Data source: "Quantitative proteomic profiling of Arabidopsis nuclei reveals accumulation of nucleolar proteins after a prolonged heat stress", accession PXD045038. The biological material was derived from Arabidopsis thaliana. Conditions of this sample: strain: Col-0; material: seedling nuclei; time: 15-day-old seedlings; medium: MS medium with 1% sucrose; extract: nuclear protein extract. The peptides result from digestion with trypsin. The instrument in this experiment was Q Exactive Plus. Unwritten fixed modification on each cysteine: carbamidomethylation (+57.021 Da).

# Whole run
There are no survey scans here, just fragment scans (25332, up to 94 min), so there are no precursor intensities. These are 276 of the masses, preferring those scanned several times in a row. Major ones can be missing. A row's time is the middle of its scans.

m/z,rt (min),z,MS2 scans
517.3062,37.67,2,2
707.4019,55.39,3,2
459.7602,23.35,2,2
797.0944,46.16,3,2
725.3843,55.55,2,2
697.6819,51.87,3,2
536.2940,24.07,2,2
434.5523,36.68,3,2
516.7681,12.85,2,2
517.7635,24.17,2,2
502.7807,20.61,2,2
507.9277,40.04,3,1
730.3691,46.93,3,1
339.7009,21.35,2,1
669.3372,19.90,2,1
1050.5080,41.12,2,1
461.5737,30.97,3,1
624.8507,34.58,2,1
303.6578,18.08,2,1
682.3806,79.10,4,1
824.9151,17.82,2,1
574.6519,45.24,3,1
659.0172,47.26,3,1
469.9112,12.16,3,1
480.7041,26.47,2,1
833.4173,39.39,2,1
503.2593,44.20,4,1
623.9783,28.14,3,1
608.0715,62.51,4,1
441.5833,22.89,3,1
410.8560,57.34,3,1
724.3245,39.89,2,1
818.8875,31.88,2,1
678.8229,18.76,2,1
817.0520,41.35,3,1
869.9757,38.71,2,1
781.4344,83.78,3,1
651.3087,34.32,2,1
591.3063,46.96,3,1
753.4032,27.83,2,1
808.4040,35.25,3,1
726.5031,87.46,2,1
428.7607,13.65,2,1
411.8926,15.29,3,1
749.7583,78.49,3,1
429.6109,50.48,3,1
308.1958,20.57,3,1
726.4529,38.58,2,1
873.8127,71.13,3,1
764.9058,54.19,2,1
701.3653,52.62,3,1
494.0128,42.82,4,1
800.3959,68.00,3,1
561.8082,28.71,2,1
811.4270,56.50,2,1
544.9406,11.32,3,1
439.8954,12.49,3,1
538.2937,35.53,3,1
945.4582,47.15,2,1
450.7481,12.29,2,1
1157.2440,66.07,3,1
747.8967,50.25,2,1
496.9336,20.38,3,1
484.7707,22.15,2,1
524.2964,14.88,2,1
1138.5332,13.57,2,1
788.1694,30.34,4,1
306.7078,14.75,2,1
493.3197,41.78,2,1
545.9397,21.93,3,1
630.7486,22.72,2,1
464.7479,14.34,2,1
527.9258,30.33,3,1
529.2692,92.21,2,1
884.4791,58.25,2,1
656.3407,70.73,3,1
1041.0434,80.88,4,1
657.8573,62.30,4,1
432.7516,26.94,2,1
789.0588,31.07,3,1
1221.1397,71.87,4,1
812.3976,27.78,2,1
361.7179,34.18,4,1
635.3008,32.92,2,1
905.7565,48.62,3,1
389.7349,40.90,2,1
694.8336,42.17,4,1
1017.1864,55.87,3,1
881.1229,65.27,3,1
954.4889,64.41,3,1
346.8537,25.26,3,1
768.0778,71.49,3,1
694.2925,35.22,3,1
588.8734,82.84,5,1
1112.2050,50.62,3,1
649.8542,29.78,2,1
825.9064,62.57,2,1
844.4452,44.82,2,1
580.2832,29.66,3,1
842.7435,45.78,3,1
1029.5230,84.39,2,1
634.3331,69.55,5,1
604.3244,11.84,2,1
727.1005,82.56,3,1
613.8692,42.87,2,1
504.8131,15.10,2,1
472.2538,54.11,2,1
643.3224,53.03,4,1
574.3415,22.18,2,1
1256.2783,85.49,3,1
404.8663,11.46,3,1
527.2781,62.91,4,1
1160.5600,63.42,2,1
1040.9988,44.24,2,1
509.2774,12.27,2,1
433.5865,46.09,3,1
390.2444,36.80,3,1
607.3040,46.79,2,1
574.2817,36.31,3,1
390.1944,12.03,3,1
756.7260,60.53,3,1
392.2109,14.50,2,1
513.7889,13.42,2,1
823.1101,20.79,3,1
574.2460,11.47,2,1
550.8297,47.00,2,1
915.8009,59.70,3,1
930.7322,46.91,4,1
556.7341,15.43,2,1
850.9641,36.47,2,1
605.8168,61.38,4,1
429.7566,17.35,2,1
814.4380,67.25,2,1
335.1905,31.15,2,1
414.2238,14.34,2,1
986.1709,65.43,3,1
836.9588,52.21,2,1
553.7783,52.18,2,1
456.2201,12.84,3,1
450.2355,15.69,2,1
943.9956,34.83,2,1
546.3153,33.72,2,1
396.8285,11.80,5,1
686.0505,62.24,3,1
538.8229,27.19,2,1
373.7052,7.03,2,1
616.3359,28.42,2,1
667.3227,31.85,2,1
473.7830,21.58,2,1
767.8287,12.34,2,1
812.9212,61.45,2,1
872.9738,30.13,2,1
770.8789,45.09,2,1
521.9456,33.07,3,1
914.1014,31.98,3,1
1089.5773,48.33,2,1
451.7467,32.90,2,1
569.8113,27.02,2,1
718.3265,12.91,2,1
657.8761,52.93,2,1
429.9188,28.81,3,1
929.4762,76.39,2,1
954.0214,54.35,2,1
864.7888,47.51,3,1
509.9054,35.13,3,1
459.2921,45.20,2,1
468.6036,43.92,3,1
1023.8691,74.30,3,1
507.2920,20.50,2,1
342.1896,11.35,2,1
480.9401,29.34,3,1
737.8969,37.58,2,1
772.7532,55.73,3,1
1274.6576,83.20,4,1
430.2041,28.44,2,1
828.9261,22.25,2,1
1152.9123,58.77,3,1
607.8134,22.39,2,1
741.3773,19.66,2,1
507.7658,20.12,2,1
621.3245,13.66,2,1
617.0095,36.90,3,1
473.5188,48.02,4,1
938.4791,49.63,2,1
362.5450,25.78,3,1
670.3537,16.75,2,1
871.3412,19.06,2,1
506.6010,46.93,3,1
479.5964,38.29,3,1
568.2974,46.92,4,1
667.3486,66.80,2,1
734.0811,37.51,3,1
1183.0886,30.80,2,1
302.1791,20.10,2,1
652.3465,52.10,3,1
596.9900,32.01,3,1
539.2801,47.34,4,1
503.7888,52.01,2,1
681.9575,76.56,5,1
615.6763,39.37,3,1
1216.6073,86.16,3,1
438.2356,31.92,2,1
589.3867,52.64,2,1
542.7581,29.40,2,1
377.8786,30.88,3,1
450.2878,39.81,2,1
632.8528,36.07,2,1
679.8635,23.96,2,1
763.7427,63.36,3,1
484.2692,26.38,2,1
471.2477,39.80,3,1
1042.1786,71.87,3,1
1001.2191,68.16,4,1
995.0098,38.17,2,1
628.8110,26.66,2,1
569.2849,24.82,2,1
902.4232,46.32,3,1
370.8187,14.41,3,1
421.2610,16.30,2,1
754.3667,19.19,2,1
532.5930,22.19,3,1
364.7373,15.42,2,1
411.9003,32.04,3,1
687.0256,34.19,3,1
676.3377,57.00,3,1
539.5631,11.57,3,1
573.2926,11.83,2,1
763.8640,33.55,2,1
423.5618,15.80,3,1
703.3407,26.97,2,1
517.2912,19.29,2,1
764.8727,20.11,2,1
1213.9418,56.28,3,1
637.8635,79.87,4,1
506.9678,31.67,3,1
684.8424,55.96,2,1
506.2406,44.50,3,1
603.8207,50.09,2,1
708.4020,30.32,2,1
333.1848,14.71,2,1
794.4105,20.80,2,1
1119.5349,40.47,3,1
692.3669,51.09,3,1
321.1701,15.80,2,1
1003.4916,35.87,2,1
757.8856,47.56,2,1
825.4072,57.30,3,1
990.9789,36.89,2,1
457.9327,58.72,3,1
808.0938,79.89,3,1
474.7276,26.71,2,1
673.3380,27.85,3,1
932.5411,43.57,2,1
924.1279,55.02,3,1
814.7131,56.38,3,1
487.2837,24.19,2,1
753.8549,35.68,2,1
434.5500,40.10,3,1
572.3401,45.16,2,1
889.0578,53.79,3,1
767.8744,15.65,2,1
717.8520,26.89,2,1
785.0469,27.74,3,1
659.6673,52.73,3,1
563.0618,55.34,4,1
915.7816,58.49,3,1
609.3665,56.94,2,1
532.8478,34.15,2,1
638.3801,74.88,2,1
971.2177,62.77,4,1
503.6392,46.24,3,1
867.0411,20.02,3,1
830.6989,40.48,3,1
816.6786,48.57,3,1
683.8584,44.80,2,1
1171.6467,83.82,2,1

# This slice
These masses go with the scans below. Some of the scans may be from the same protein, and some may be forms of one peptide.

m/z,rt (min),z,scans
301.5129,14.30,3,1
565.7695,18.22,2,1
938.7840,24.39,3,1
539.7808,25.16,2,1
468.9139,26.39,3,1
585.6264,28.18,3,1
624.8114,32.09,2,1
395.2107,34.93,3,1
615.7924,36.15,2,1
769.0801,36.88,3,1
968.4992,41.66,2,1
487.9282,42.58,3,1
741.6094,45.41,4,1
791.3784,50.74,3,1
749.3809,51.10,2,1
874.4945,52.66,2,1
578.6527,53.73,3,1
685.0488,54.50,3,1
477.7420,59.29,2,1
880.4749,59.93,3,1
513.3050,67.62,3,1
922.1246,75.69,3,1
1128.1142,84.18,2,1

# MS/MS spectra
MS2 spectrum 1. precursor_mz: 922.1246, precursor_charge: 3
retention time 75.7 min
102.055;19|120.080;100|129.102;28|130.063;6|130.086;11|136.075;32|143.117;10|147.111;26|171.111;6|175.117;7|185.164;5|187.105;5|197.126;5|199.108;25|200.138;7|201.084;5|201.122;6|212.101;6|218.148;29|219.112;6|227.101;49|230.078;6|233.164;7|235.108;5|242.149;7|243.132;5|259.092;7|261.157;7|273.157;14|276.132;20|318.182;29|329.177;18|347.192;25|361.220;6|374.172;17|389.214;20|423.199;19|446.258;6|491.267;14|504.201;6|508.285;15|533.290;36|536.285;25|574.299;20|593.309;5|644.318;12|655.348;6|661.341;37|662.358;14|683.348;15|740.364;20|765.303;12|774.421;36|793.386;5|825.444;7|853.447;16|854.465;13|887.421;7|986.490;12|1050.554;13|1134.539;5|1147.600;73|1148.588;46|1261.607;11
Explained peaks: 147.111 y1; 218.148 y2; 347.192 y3; 446.258 y4; 533.290 y5; 661.341 y6; 774.421 y7; 1050.554 y9; 1147.600 y10; 574.299 y10 2+; 171.111 b2; 318.182 b3; 389.214 b4; 536.285 b5; 683.348 b6; 740.364 b7; 853.447 b8; 129.102 y1-H2O; 130.086 y1-NH3; 200.138 y2-H2O; 201.122 y2-NH3; 329.177 y3-H2O; 644.318 y6-NH3; 143.117 a2; 361.220 a4; 508.285 a5; 187.105 int SV; 199.108 int PE-CO; 201.084 int EA; 212.101 int NP; 219.112 int FA; 227.101 int PE; 233.164 int IF-CO; 235.108 int FS; 242.149 int IQ; 259.092 int EE; 261.157 int IF; 276.132 int GFA; 423.199 int GFAF; 102.055 E immonium; 120.080 F immonium
Likeliest peptide: LGFAFFGIFSGTEENPEFIQSVEAK, probability 0.99
Source protein: Rhodanese-like domain-containing protein 14, chloroplastic (At4g27700, Q94A65)

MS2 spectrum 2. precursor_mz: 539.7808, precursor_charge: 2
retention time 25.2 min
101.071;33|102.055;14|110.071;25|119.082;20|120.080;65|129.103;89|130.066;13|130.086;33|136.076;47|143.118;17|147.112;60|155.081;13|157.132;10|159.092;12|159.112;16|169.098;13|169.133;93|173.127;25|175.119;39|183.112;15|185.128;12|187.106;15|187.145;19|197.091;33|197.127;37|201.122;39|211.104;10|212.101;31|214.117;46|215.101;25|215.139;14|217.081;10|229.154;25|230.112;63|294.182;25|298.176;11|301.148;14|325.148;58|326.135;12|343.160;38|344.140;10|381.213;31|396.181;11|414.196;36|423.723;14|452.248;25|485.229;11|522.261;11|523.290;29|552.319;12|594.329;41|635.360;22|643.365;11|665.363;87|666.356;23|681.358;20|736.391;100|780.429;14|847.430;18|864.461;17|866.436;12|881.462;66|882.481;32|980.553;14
Explained peaks: 147.112 y1; 294.182 y2; 381.213 y3; 452.248 y4; 523.290 y5; 594.329 y6; 665.363 y7; 736.391 y8; 864.461 y9; 215.101 b2; 343.160 b3; 414.196 b4; 485.229 b5; 129.103 y1-H2O; 130.086 y1-NH3; 847.430 y9-NH3; 423.723 y9-H2O 2+; 197.091 b2-H2O; 325.148 b3-H2O; 326.135 b3-NH3; 396.181 b4-H2O; 187.106 a2; 212.101 int TQ-H2O; 214.117 int AAA; 230.112 int TQ; 301.148 int TQA; 101.071 Q immonium; 120.080 F immonium
Likeliest peptide: (ac)-ATQAAAAASFK, probability 0.99
Source protein: At1g01640 (At3g01790, Q7XA68)

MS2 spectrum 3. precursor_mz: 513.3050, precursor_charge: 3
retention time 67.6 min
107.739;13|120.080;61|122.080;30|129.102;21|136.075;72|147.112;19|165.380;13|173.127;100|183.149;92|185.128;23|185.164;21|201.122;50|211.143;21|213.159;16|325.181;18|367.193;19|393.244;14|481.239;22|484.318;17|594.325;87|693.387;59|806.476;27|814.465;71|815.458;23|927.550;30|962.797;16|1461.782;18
Explained peaks: 147.112 y1; 367.193 y3; 481.239 y4; 594.325 y5; 693.387 y6; 806.476 y7; 201.122 b2; 129.102 y1-H2O; 173.127 a2; 185.128 int IA; 185.164 int LV-CO; 213.159 int LV; 136.075 Y immonium
Likeliest peptide: SLIAAYLLVLNGYK, probability 0.99
Source protein: Rhodanese-like domain-containing protein 14, chloroplastic (At4g27700, Q94A65)

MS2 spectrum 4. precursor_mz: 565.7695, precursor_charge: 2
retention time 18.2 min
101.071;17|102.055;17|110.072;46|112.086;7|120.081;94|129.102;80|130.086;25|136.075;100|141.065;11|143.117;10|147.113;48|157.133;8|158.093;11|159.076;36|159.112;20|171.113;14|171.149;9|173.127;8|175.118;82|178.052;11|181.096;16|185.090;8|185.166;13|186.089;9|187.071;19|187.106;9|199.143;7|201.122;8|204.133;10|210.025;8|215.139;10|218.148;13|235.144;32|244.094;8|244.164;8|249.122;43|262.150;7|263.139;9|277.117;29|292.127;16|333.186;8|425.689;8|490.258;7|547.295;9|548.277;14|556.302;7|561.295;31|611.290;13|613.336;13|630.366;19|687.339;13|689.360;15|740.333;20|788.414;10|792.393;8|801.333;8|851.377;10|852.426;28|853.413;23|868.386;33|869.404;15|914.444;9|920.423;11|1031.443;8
Explained peaks: 175.118 y1; 611.290 y4; 740.333 y5; 868.386 y6; 1031.443 y7; 263.139 b2; 158.093 y1-NH3; 851.377 y6-NH3; 425.689 y6-H2O 2+; 235.144 a2; 101.071 Q immonium; 102.055 E immonium; 112.086 R-NH3 immonium; 136.075 Y immonium
Likeliest peptide: VYQEYCIR, probability 0.98
Source protein: Chaperone DnaJ-domain superfamily protein (SDJ2, A0A1P8B2U5)

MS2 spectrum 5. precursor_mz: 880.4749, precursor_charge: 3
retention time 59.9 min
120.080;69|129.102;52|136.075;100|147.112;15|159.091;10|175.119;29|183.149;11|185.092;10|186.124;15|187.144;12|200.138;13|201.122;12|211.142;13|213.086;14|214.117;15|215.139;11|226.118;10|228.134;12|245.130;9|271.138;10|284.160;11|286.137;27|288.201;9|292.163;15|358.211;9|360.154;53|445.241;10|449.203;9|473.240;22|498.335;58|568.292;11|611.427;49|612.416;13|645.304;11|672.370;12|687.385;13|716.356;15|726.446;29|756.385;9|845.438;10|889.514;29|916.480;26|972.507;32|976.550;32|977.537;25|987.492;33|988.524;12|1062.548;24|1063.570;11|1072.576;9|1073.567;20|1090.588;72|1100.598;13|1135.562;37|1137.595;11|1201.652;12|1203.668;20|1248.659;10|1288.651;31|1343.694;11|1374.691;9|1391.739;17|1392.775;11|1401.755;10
Explained peaks: 175.119 y1; 288.201 y2; 498.335 y4; 611.427 y5; 726.446 y6; 889.514 y7; 976.550 y8; 1090.588 y9; 1203.668 y10; 1391.739 y12; 286.137 b3; 449.203 b4; 972.507 b9; 1135.562 b10; 568.292 b10 2+; 1248.659 b11; 1072.576 y9-H2O; 1073.567 y9-NH3; 687.385 y12-H2O 2+; 1062.548 b19-H2O 2+; 183.149 int LP-CO; 187.144 int TL-CO; 200.138 int LN-CO; 201.122 int IS; 211.142 int LP; 215.139 int TL; 226.118 int PQ; 228.134 int LN; 292.163 int YK; 672.370 int PQLGYI; 136.075 Y immonium
Likeliest peptide: ADVYKPQLGYISTLNSYDLPILR, probability 0.99
Source protein: 12S seed storage protein CRA1 (CRA1, P15455)

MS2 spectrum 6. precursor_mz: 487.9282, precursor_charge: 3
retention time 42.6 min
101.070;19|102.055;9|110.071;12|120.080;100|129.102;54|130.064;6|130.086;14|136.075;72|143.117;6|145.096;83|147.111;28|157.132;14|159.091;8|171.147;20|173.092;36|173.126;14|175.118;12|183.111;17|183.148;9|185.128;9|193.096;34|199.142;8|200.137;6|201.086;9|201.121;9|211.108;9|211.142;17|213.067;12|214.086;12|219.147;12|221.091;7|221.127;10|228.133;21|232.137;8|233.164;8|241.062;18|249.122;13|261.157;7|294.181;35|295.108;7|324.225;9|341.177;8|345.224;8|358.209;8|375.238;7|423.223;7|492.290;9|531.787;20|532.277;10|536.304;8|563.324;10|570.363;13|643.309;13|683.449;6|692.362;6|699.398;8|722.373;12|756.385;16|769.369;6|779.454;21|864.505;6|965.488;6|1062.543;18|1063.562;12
Explained peaks: 147.111 y1; 294.181 y2; 423.223 y3; 536.304 y4; 722.373 y5; 965.488 y7; 1062.543 y8; 531.787 y8 2+; 173.092 b2; 129.102 y1-H2O; 130.086 y1-NH3; 145.096 a2; 102.055 E immonium; 120.080 F immonium; 159.091 W immonium
Likeliest peptide: TALNPDKWLEFK, probability 0.99
Source protein: NADH-cytochrome b5 reductase-like protein (CBR2, P83291)

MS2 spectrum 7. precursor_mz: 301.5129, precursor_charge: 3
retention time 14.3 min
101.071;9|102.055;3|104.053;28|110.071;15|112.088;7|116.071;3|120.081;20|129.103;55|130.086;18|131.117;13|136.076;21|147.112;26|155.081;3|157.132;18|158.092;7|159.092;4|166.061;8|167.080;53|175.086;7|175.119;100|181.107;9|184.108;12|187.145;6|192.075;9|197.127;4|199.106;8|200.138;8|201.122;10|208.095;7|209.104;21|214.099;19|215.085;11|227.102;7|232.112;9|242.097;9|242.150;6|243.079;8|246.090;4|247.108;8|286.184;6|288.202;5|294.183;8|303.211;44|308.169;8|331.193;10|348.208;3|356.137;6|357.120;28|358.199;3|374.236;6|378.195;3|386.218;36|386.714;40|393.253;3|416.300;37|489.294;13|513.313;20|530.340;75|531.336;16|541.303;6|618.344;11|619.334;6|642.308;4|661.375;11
Explained peaks: 175.119 y1; 303.211 y2; 416.300 y3; 530.340 y4; 661.375 y5; 331.193 y5 2+; 242.150 b2; 158.092 y1-NH3; 286.184 y2-NH3; 200.138 y3-NH3 2+; 513.313 y4-NH3; 386.714 y6-NH3 2+; 101.071 Q immonium; 104.053 M immonium; 112.088 R-NH3 immonium
Likeliest peptide: IQMNLKR, probability 0.99
Source protein: Large ribosomal subunit protein eL14z (RPL14A, Q9SIM4)

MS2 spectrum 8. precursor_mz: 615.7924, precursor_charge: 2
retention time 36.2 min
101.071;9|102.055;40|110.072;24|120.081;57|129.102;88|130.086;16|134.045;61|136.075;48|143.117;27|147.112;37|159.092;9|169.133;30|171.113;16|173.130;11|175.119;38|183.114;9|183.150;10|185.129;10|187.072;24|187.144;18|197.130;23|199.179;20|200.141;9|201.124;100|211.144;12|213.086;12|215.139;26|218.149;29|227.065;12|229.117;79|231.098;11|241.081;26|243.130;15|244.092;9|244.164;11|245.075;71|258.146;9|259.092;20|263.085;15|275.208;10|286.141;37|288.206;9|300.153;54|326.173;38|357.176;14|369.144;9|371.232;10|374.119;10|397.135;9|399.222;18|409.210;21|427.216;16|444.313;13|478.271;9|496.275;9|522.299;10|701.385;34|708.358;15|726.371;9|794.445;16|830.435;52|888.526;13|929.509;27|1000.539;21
Explained peaks: 134.045 y1; 263.085 y2; 187.072 b2; 300.153 b3; 496.275 b5; 726.371 b7; 245.075 y2-H2O; 374.119 y3-H2O; 478.271 b5-H2O; 708.358 b7-H2O; 102.055 a1; 326.173 int PVE; 427.216 int PVET
Likeliest peptide: EGLPVETIEED, probability 0.99
Source protein: Rhodanese-like domain-containing protein 14, chloroplastic (At4g27700, Q94A65)

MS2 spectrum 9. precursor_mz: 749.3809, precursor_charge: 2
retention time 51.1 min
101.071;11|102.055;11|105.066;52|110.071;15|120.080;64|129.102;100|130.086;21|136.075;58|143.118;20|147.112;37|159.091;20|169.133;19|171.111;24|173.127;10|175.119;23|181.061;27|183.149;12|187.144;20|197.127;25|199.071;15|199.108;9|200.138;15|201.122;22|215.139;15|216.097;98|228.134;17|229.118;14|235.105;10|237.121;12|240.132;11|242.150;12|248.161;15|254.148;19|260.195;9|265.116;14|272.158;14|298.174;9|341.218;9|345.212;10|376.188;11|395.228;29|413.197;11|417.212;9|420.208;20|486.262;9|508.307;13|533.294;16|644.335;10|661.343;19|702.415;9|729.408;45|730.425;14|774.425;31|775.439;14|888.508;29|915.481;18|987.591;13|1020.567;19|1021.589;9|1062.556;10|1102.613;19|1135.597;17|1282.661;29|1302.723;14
Explained peaks: 147.112 y1; 248.161 y2; 395.228 y3; 508.307 y4; 1020.567 y9; 1135.597 y10; 1282.661 y11; 216.097 b2; 129.102 y1-H2O; 130.086 y1-NH3; 199.071 b2-NH3; 341.218 int LNL; 101.071 Q immonium; 120.080 F immonium
Likeliest peptide: SQFDGDLNLIFTK, probability 0.99
Source protein: Chaperone DnaJ-domain superfamily protein (SDJ2, A0A1P8B2U5)

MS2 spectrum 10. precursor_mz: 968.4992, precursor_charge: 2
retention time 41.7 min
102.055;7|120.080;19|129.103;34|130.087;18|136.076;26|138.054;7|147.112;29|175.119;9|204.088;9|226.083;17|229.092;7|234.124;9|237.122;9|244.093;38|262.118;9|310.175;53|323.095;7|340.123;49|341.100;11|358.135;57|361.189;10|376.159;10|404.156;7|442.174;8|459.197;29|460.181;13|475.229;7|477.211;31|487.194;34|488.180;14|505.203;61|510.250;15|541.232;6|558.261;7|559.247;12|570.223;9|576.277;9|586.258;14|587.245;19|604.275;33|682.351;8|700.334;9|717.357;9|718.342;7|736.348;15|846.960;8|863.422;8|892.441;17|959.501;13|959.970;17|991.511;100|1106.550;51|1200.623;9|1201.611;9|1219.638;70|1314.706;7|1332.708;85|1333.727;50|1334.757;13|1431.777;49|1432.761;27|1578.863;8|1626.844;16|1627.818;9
Explained peaks: 147.112 y1; 310.175 y2; 510.250 y4; 736.348 y6; 892.441 y7; 991.511 y8; 1106.550 y9; 1219.638 y10; 1332.708 y11; 1431.777 y12; 1578.863 y13; 846.960 y14 2+; 244.093 b2; 358.135 b3; 505.203 b4; 604.275 b5; 717.357 b6; 1200.623 b10; 1626.844 b14; 129.103 y1-H2O; 130.087 y1-NH3; 718.342 y6-H2O; 1201.611 y10-H2O; 1314.706 y11-H2O; 226.083 b2-H2O; 340.123 b3-H2O; 487.194 b4-H2O; 488.180 b4-NH3; 586.258 b5-H2O; 587.245 b5-NH3; 700.334 b6-NH3; 102.055 a1; 477.211 a4; 576.277 a5; 959.501 parent-H2O 2+; 959.970 parent-NH3 2+; 229.092 int NN; 234.124 int NF-CO; 262.118 int NF; 361.189 int NFV; 376.159 int NNF; 475.229 int NNFV; 120.080 F immonium; 136.076 Y immonium
Likeliest peptide: ENNFVILDVRPEAEYK, probability 0.99
Source protein: Rhodanese-like domain-containing protein 14, chloroplastic (At4g27700, Q94A65)

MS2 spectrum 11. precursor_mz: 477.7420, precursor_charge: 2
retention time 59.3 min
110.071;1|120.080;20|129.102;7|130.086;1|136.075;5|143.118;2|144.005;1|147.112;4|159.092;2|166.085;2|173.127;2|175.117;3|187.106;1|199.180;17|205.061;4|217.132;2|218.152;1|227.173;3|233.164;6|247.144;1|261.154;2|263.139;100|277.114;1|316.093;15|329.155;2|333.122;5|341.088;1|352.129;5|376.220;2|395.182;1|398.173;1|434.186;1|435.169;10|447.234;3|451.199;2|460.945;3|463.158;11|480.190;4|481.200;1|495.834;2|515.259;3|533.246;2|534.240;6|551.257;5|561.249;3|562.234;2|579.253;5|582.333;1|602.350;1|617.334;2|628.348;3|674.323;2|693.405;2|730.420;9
Explained peaks: 147.112 y1; 579.253 y5; 263.139 b2; 376.220 b3; 129.102 y1-H2O; 130.086 y1-NH3; 561.249 y5-H2O; 562.234 y5-NH3; 674.323 y6-H2O; 136.075 Y immonium
Likeliest peptide: VYLTESDK, probability 0.75
Source protein: hypothetical protein (AT9943_LOCUS22618, A0A7G2FJD8), if the peptide is right

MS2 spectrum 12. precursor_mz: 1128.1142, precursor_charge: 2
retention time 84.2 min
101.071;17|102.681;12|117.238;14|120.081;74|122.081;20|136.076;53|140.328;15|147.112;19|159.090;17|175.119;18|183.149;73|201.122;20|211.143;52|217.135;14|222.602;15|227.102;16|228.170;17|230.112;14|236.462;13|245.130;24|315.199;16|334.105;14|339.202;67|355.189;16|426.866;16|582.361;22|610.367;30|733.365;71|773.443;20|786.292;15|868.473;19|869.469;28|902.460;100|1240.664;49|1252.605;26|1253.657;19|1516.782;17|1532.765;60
Explained peaks: none made
Likeliest peptide: no peptide assigned

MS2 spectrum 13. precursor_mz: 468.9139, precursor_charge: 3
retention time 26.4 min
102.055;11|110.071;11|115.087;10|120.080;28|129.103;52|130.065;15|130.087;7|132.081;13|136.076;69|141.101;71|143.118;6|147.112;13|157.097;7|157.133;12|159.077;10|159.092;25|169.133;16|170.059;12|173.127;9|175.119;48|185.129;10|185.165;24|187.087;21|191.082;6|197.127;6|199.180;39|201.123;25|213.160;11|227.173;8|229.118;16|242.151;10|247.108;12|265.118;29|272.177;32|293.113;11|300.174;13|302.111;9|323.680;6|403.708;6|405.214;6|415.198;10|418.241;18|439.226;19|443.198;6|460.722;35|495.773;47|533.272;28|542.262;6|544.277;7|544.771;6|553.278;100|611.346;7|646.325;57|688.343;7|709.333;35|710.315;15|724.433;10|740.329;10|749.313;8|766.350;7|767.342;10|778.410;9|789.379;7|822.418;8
Explained peaks: 175.119 y1; 403.708 y7 2+; 439.226 y8 2+; 495.773 y9 2+; 553.278 y10 2+; 646.325 y11 2+; 300.174 b2; 415.198 b3; 688.343 y6-NH3; 789.379 y7-NH3; 544.277 y10-H2O 2+; 544.771 y10-NH3 2+; 272.177 a2; 102.055 E immonium; 159.092 W immonium
Likeliest peptide: LWDLATGESTRR, probability 0.99
Source protein: Small ribosomal subunit protein RACK1y (RACK1B, Q9C4Z6)

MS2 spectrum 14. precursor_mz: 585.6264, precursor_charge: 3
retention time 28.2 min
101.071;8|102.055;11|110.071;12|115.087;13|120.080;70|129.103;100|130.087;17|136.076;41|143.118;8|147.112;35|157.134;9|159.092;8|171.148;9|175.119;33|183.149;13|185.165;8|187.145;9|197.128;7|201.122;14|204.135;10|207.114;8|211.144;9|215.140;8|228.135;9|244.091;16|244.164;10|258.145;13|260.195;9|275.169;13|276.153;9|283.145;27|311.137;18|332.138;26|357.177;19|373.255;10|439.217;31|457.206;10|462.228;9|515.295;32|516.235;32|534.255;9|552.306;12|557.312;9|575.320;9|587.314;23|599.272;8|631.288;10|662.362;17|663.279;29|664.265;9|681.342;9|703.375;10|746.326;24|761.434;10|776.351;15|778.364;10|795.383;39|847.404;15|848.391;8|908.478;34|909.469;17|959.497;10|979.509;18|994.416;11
Explained peaks: 147.112 y1; 515.295 y4; 258.145 y4 2+; 662.362 y5; 761.434 y6; 631.288 b6; 778.364 b7; 994.416 b9; 129.103 y1-H2O; 130.087 y1-NH3; 959.497 y8-H2O; 120.080 b3-H2O 2+; 244.091 int AGD; 102.055 E immonium
Likeliest peptide: KAGDVCFSEVFPDRK, probability 0.90
Source protein: Serine/arginine-rich splicing factor SR30 (SR30, Q9XFR5)

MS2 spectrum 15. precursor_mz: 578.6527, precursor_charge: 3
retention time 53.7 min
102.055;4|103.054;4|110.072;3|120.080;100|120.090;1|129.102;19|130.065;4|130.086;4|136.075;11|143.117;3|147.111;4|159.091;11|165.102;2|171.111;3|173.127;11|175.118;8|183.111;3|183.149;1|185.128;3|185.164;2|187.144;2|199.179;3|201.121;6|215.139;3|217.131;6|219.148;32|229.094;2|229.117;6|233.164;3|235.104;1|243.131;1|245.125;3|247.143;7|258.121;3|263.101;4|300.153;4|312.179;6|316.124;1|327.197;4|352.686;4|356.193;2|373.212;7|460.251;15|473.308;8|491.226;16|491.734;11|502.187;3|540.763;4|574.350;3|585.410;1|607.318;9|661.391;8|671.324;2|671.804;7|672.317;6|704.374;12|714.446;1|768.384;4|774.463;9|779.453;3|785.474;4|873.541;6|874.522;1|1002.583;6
Explained peaks: 147.111 y1; 473.308 y4; 574.350 y5; 661.391 y6; 774.463 y7; 873.541 y8; 1002.583 y9; 247.143 b2; 129.102 y1-H2O; 130.086 y1-NH3; 219.148 a2; 173.127 int LS-CO; 183.111 int LS-H2O; 201.121 int LS; 229.117 int LD; 258.121 int AW; 300.153 int LDA; 102.055 E immonium; 120.080 F immonium; 159.091 W immonium
Likeliest peptide: FVLDAWEVLSTPTKK, probability 0.99
Source protein: Chaperone DnaJ-domain superfamily protein (SDJ2, A0A1P8B2U5)

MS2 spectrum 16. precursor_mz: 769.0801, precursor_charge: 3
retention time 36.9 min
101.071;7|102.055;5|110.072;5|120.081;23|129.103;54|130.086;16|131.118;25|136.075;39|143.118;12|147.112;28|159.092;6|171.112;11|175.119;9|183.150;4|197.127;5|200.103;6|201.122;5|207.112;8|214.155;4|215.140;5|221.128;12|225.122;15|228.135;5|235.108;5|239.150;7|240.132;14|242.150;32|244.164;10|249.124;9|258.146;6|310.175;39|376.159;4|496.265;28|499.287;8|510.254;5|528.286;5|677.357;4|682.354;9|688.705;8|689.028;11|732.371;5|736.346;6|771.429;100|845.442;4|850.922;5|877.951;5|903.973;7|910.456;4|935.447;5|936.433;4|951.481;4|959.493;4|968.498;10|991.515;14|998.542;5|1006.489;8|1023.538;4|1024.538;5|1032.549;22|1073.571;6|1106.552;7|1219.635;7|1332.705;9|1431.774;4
Against scan 10, this peptide measures about 369.23 Da heavier. The peaks in common include that scan's y2, y4, y6, y8, y9, y10, y11 and y12.
Explained peaks: 147.112 y1; 310.175 y2; 510.254 y4; 736.346 y6; 991.515 y8; 496.265 y8 2+; 1106.552 y9; 1219.635 y10; 1332.705 y11; 1431.774 y12; 903.973 y15 2+; 968.498 y16 2+; 1032.549 y17 2+; 242.150 b2; 499.287 b4; 998.542 b17 2+; 129.103 y1-H2O; 130.086 y1-NH3; 959.493 y16-H2O 2+; 1023.538 y17-H2O 2+; 225.122 b2-NH3; 214.155 a2; 240.132 int KE-H2O; 258.146 int KE; 376.159 int NNF; 101.071 Q immonium; 102.055 E immonium; 120.081 F immonium; 136.075 Y immonium
Likeliest peptide: LQKENNFVILDVRPEAEYK, probability 0.99
Source protein: Rhodanese-like domain-containing protein 14, chloroplastic (At4g27700, Q94A65)

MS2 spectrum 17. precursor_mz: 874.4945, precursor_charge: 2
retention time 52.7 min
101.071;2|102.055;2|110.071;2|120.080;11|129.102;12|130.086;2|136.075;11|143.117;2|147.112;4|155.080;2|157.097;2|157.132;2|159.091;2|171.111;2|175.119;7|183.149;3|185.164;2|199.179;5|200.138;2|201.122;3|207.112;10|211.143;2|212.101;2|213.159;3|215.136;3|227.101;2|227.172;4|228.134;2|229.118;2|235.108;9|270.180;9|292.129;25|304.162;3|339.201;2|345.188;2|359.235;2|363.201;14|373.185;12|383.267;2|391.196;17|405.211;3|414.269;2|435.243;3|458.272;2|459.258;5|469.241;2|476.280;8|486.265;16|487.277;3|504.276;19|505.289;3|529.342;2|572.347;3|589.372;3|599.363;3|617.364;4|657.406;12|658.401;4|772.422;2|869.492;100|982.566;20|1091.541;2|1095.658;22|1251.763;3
Explained peaks: none made
Likeliest peptide: no confident match

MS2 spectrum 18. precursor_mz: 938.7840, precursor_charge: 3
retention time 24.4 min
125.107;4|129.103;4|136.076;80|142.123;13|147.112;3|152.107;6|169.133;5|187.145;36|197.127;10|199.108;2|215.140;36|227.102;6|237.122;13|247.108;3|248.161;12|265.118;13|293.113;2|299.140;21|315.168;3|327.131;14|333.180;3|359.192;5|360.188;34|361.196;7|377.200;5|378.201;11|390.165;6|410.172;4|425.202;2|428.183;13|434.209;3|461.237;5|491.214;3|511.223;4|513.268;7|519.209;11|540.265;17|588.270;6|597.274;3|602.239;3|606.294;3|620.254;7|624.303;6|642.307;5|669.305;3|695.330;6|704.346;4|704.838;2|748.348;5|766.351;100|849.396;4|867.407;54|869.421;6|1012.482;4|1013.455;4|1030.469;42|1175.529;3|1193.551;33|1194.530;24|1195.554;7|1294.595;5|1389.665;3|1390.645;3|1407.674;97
Explained peaks: none made
Likeliest peptide: no peptide assigned

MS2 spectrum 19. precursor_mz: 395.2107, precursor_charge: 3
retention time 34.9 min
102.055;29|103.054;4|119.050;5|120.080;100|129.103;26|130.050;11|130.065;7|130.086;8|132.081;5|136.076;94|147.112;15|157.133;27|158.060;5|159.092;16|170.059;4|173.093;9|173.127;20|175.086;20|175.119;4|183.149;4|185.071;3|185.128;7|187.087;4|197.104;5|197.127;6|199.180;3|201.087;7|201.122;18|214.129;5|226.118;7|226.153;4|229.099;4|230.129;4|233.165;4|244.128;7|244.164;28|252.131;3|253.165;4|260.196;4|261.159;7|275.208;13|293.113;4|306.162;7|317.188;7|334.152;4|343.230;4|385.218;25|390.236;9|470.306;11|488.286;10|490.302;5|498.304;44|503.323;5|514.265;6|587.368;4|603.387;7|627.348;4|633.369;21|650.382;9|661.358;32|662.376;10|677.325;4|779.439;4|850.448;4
Explained peaks: 147.112 y1; 275.208 y2; 390.236 y3; 503.323 y4; 650.382 y5; 779.439 y6; 334.152 b2; 129.103 y1-H2O; 130.086 y1-NH3; 633.369 y5-NH3; 317.188 y5-NH3 2+; 306.162 a2; 102.055 E immonium; 120.080 F immonium; 159.092 W immonium
Likeliest peptide: FWAEFIDKK, probability 0.99
Source protein: Glutathione S-transferase U26 (GSTU26, Q9SHH8)

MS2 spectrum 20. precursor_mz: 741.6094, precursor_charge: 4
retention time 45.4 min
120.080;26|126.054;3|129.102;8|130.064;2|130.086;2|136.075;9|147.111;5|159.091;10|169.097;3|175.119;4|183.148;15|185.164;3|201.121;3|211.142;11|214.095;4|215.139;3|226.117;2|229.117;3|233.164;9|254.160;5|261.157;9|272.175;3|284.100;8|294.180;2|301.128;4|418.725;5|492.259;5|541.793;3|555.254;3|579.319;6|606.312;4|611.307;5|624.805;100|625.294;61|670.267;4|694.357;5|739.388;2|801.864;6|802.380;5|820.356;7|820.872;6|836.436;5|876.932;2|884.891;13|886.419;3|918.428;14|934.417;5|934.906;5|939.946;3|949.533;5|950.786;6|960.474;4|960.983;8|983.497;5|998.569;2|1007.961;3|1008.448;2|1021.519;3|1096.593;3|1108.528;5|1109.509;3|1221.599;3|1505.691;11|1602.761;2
Explained peaks: 175.119 y1; 579.319 y5; 694.357 y6; 624.805 y11 2+; 820.356 y14 2+; 884.891 y15 2+; 934.417 y16 2+; 1007.961 y17 2+; 918.428 y24 3+; 950.786 y25 3+; 211.142 b2; 949.533 b9; 1096.593 b10; 272.175 b5-H2O 2+; 183.148 a2; 201.121 int VE-CO; 229.117 int VE; 254.160 int PR; 555.254 int PRDAD; 120.080 F immonium; 136.075 Y immonium
Likeliest peptide: IPPRPPGYAFVEFEDPRDADDAIYGR, probability 0.90
Source protein: Serine/arginine-rich splicing factor SR30 (SR30, Q9XFR5)

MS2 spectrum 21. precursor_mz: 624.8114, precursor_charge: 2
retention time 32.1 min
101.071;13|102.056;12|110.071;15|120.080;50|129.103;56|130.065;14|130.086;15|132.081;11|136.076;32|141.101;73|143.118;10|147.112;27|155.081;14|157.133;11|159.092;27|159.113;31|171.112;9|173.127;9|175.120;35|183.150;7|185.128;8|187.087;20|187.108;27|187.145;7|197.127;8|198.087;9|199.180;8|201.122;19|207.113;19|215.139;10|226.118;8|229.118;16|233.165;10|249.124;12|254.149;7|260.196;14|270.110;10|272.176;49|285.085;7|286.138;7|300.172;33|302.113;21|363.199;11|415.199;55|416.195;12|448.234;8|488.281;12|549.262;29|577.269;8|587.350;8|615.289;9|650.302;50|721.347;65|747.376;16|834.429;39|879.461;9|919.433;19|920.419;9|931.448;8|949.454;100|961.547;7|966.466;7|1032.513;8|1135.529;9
Against scan 13, this peptide measures about 156.11 Da lighter. Recurring here: scan 13's b2, b3 and y1.
Explained peaks: 175.120 y1; 363.199 y3; 549.262 y5; 650.302 y6; 721.347 y7; 834.429 y8; 949.454 y9; 1135.529 y10; 300.172 b2; 415.199 b3; 931.448 y9-H2O; 272.176 a2; 102.056 E immonium; 159.092 W immonium
Likeliest peptide: LWDLATGESTR, probability 0.99
Source protein: Small ribosomal subunit protein RACK1y (RACK1B, Q9C4Z6)

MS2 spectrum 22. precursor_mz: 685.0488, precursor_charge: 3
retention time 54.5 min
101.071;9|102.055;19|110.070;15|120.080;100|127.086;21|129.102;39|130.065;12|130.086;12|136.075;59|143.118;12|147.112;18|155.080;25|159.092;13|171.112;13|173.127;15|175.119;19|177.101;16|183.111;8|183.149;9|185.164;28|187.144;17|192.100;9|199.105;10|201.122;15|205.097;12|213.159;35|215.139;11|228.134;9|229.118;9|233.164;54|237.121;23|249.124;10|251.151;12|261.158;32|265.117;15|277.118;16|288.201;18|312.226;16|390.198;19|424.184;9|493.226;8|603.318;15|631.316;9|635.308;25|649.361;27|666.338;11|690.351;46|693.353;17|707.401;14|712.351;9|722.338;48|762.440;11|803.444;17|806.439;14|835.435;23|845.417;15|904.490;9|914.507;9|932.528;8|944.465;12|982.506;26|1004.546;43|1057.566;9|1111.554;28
Explained peaks: 147.112 y1; 693.353 y6; 806.439 y7; 1004.546 y9; 251.151 b2; 649.361 b6; 762.440 b7; 129.102 y1-H2O; 130.086 y1-NH3; 130.065 y2-NH3 2+; 932.528 b9-H2O; 102.055 E immonium; 110.070 H immonium; 120.080 F immonium
Likeliest peptide: LHIGEVLSTVPTIGFNVEK, probability 0.90
Source protein: ADP-ribosylation factor (ARFB1B, Q9LFJ7)

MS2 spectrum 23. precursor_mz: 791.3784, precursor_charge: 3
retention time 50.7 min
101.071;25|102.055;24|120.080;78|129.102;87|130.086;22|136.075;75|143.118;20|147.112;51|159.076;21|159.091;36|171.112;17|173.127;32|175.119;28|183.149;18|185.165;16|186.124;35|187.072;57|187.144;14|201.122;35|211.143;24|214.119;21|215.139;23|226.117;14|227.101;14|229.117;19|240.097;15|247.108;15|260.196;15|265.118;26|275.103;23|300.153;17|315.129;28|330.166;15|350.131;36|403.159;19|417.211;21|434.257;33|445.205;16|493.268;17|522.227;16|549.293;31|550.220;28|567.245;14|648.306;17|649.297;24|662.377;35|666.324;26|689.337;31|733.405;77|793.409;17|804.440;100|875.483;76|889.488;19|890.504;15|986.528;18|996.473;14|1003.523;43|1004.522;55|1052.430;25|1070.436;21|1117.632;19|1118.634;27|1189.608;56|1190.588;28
Explained peaks: 147.112 y1; 260.196 y2; 434.257 y4; 549.293 y5; 662.377 y6; 733.405 y7; 804.440 y8; 875.483 y9; 1003.523 y10; 1189.608 y12; 567.245 b5; 666.324 b6; 1070.436 b10; 129.102 y1-H2O; 130.086 y1-NH3; 986.528 y10-NH3; 493.268 y10-H2O 2+; 996.473 y20-H2O 2+; 403.159 b4-NH3; 550.220 b5-NH3; 648.306 b6-H2O; 649.297 b6-NH3; 1052.430 b10-H2O; 101.071 a1; 143.118 int IG-CO; 159.076 int GE-CO; 171.112 int IG; 173.127 int SI-CO; 187.072 int GE; 201.122 int SI; 214.119 int AAA; 229.117 int LD; 300.153 int IGE; 315.129 int GEQ; 102.055 E immonium; 120.080 F immonium; 1004.522 y10 M+1
Likeliest peptide: QFSGFVSDDSIGEQAAALDSSLK, probability 0.99
Source protein: hypothetical protein (AXX17_At1g17890, A0A178W6J0)

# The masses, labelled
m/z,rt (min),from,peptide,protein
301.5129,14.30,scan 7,IQMNLKR,RPL14A
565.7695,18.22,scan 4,VYQEYCIR,SDJ2
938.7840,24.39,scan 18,unlabelled,-
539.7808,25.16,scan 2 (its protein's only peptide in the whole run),(ac)-ATQAAAAASFK,At1g01640 (Q7XA68) (rests on one peptide)
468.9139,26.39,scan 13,LWDLATGESTRR,RACK1B
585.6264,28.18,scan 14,KAGDVCFSEVFPDRK,SR30
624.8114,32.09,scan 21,LWDLATGESTR,RACK1B
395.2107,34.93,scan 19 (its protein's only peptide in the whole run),FWAEFIDKK,GSTU26 (rests on one peptide)
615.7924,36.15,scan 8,EGLPVETIEED,At4g27700
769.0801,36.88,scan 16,LQKENNFVILDVRPEAEYK,At4g27700
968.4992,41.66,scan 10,ENNFVILDVRPEAEYK,At4g27700
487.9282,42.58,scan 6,TALNPDKWLEFK,CBR2
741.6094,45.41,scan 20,IPPRPPGYAFVEFEDPRDADDAIYGR,SR30
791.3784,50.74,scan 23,QFSGFVSDDSIGEQAAALDSSLK,hypothetical protein (A0A178W6J0)
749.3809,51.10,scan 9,SQFDGDLNLIFTK,SDJ2
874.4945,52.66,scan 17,unlabelled,-
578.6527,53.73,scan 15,FVLDAWEVLSTPTKK,SDJ2
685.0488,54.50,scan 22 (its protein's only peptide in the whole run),LHIGEVLSTVPTIGFNVEK,ARFB1B (rests on one peptide)
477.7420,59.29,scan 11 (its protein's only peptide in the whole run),VYLTESDK (uncertain),"hypothetical protein (A0A7G2FJD8), if the peptide is right (rests on one peptide)"
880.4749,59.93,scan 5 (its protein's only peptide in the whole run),ADVYKPQLGYISTLNSYDLPILR,CRA1 (rests on one peptide)
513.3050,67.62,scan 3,SLIAAYLLVLNGYK,At4g27700
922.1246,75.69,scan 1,LGFAFFGIFSGTEENPEFIQSVEAK,At4g27700
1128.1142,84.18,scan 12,unlabelled,-

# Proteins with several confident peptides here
- Scans 1, 3, 8, 10 and 16: 5 peptides of Rhodanese-like domain-containing protein 14, chloroplastic (At4g27700, Q94A65). These scans cover residues 85-103, 131-155, 186-199 and 214-224 of its 224 residues.
- Scans 4, 9 and 15: 3 peptides of Chaperone DnaJ-domain superfamily protein (SDJ2, A0A1P8B2U5). These scans cover residues 162-189 and 226-233 of its 355 residues.
- Scans 13 and 21: 2 peptides of Small ribosomal subunit protein RACK1y (RACK1B, Q9C4Z6). These scans cover residues 89-100 of its 326 residues.
- Scans 14 and 20: 2 peptides of Serine/arginine-rich splicing factor SR30 (SR30, Q9XFR5). These scans cover residues 40-65 and 131-145 of its 268 residues.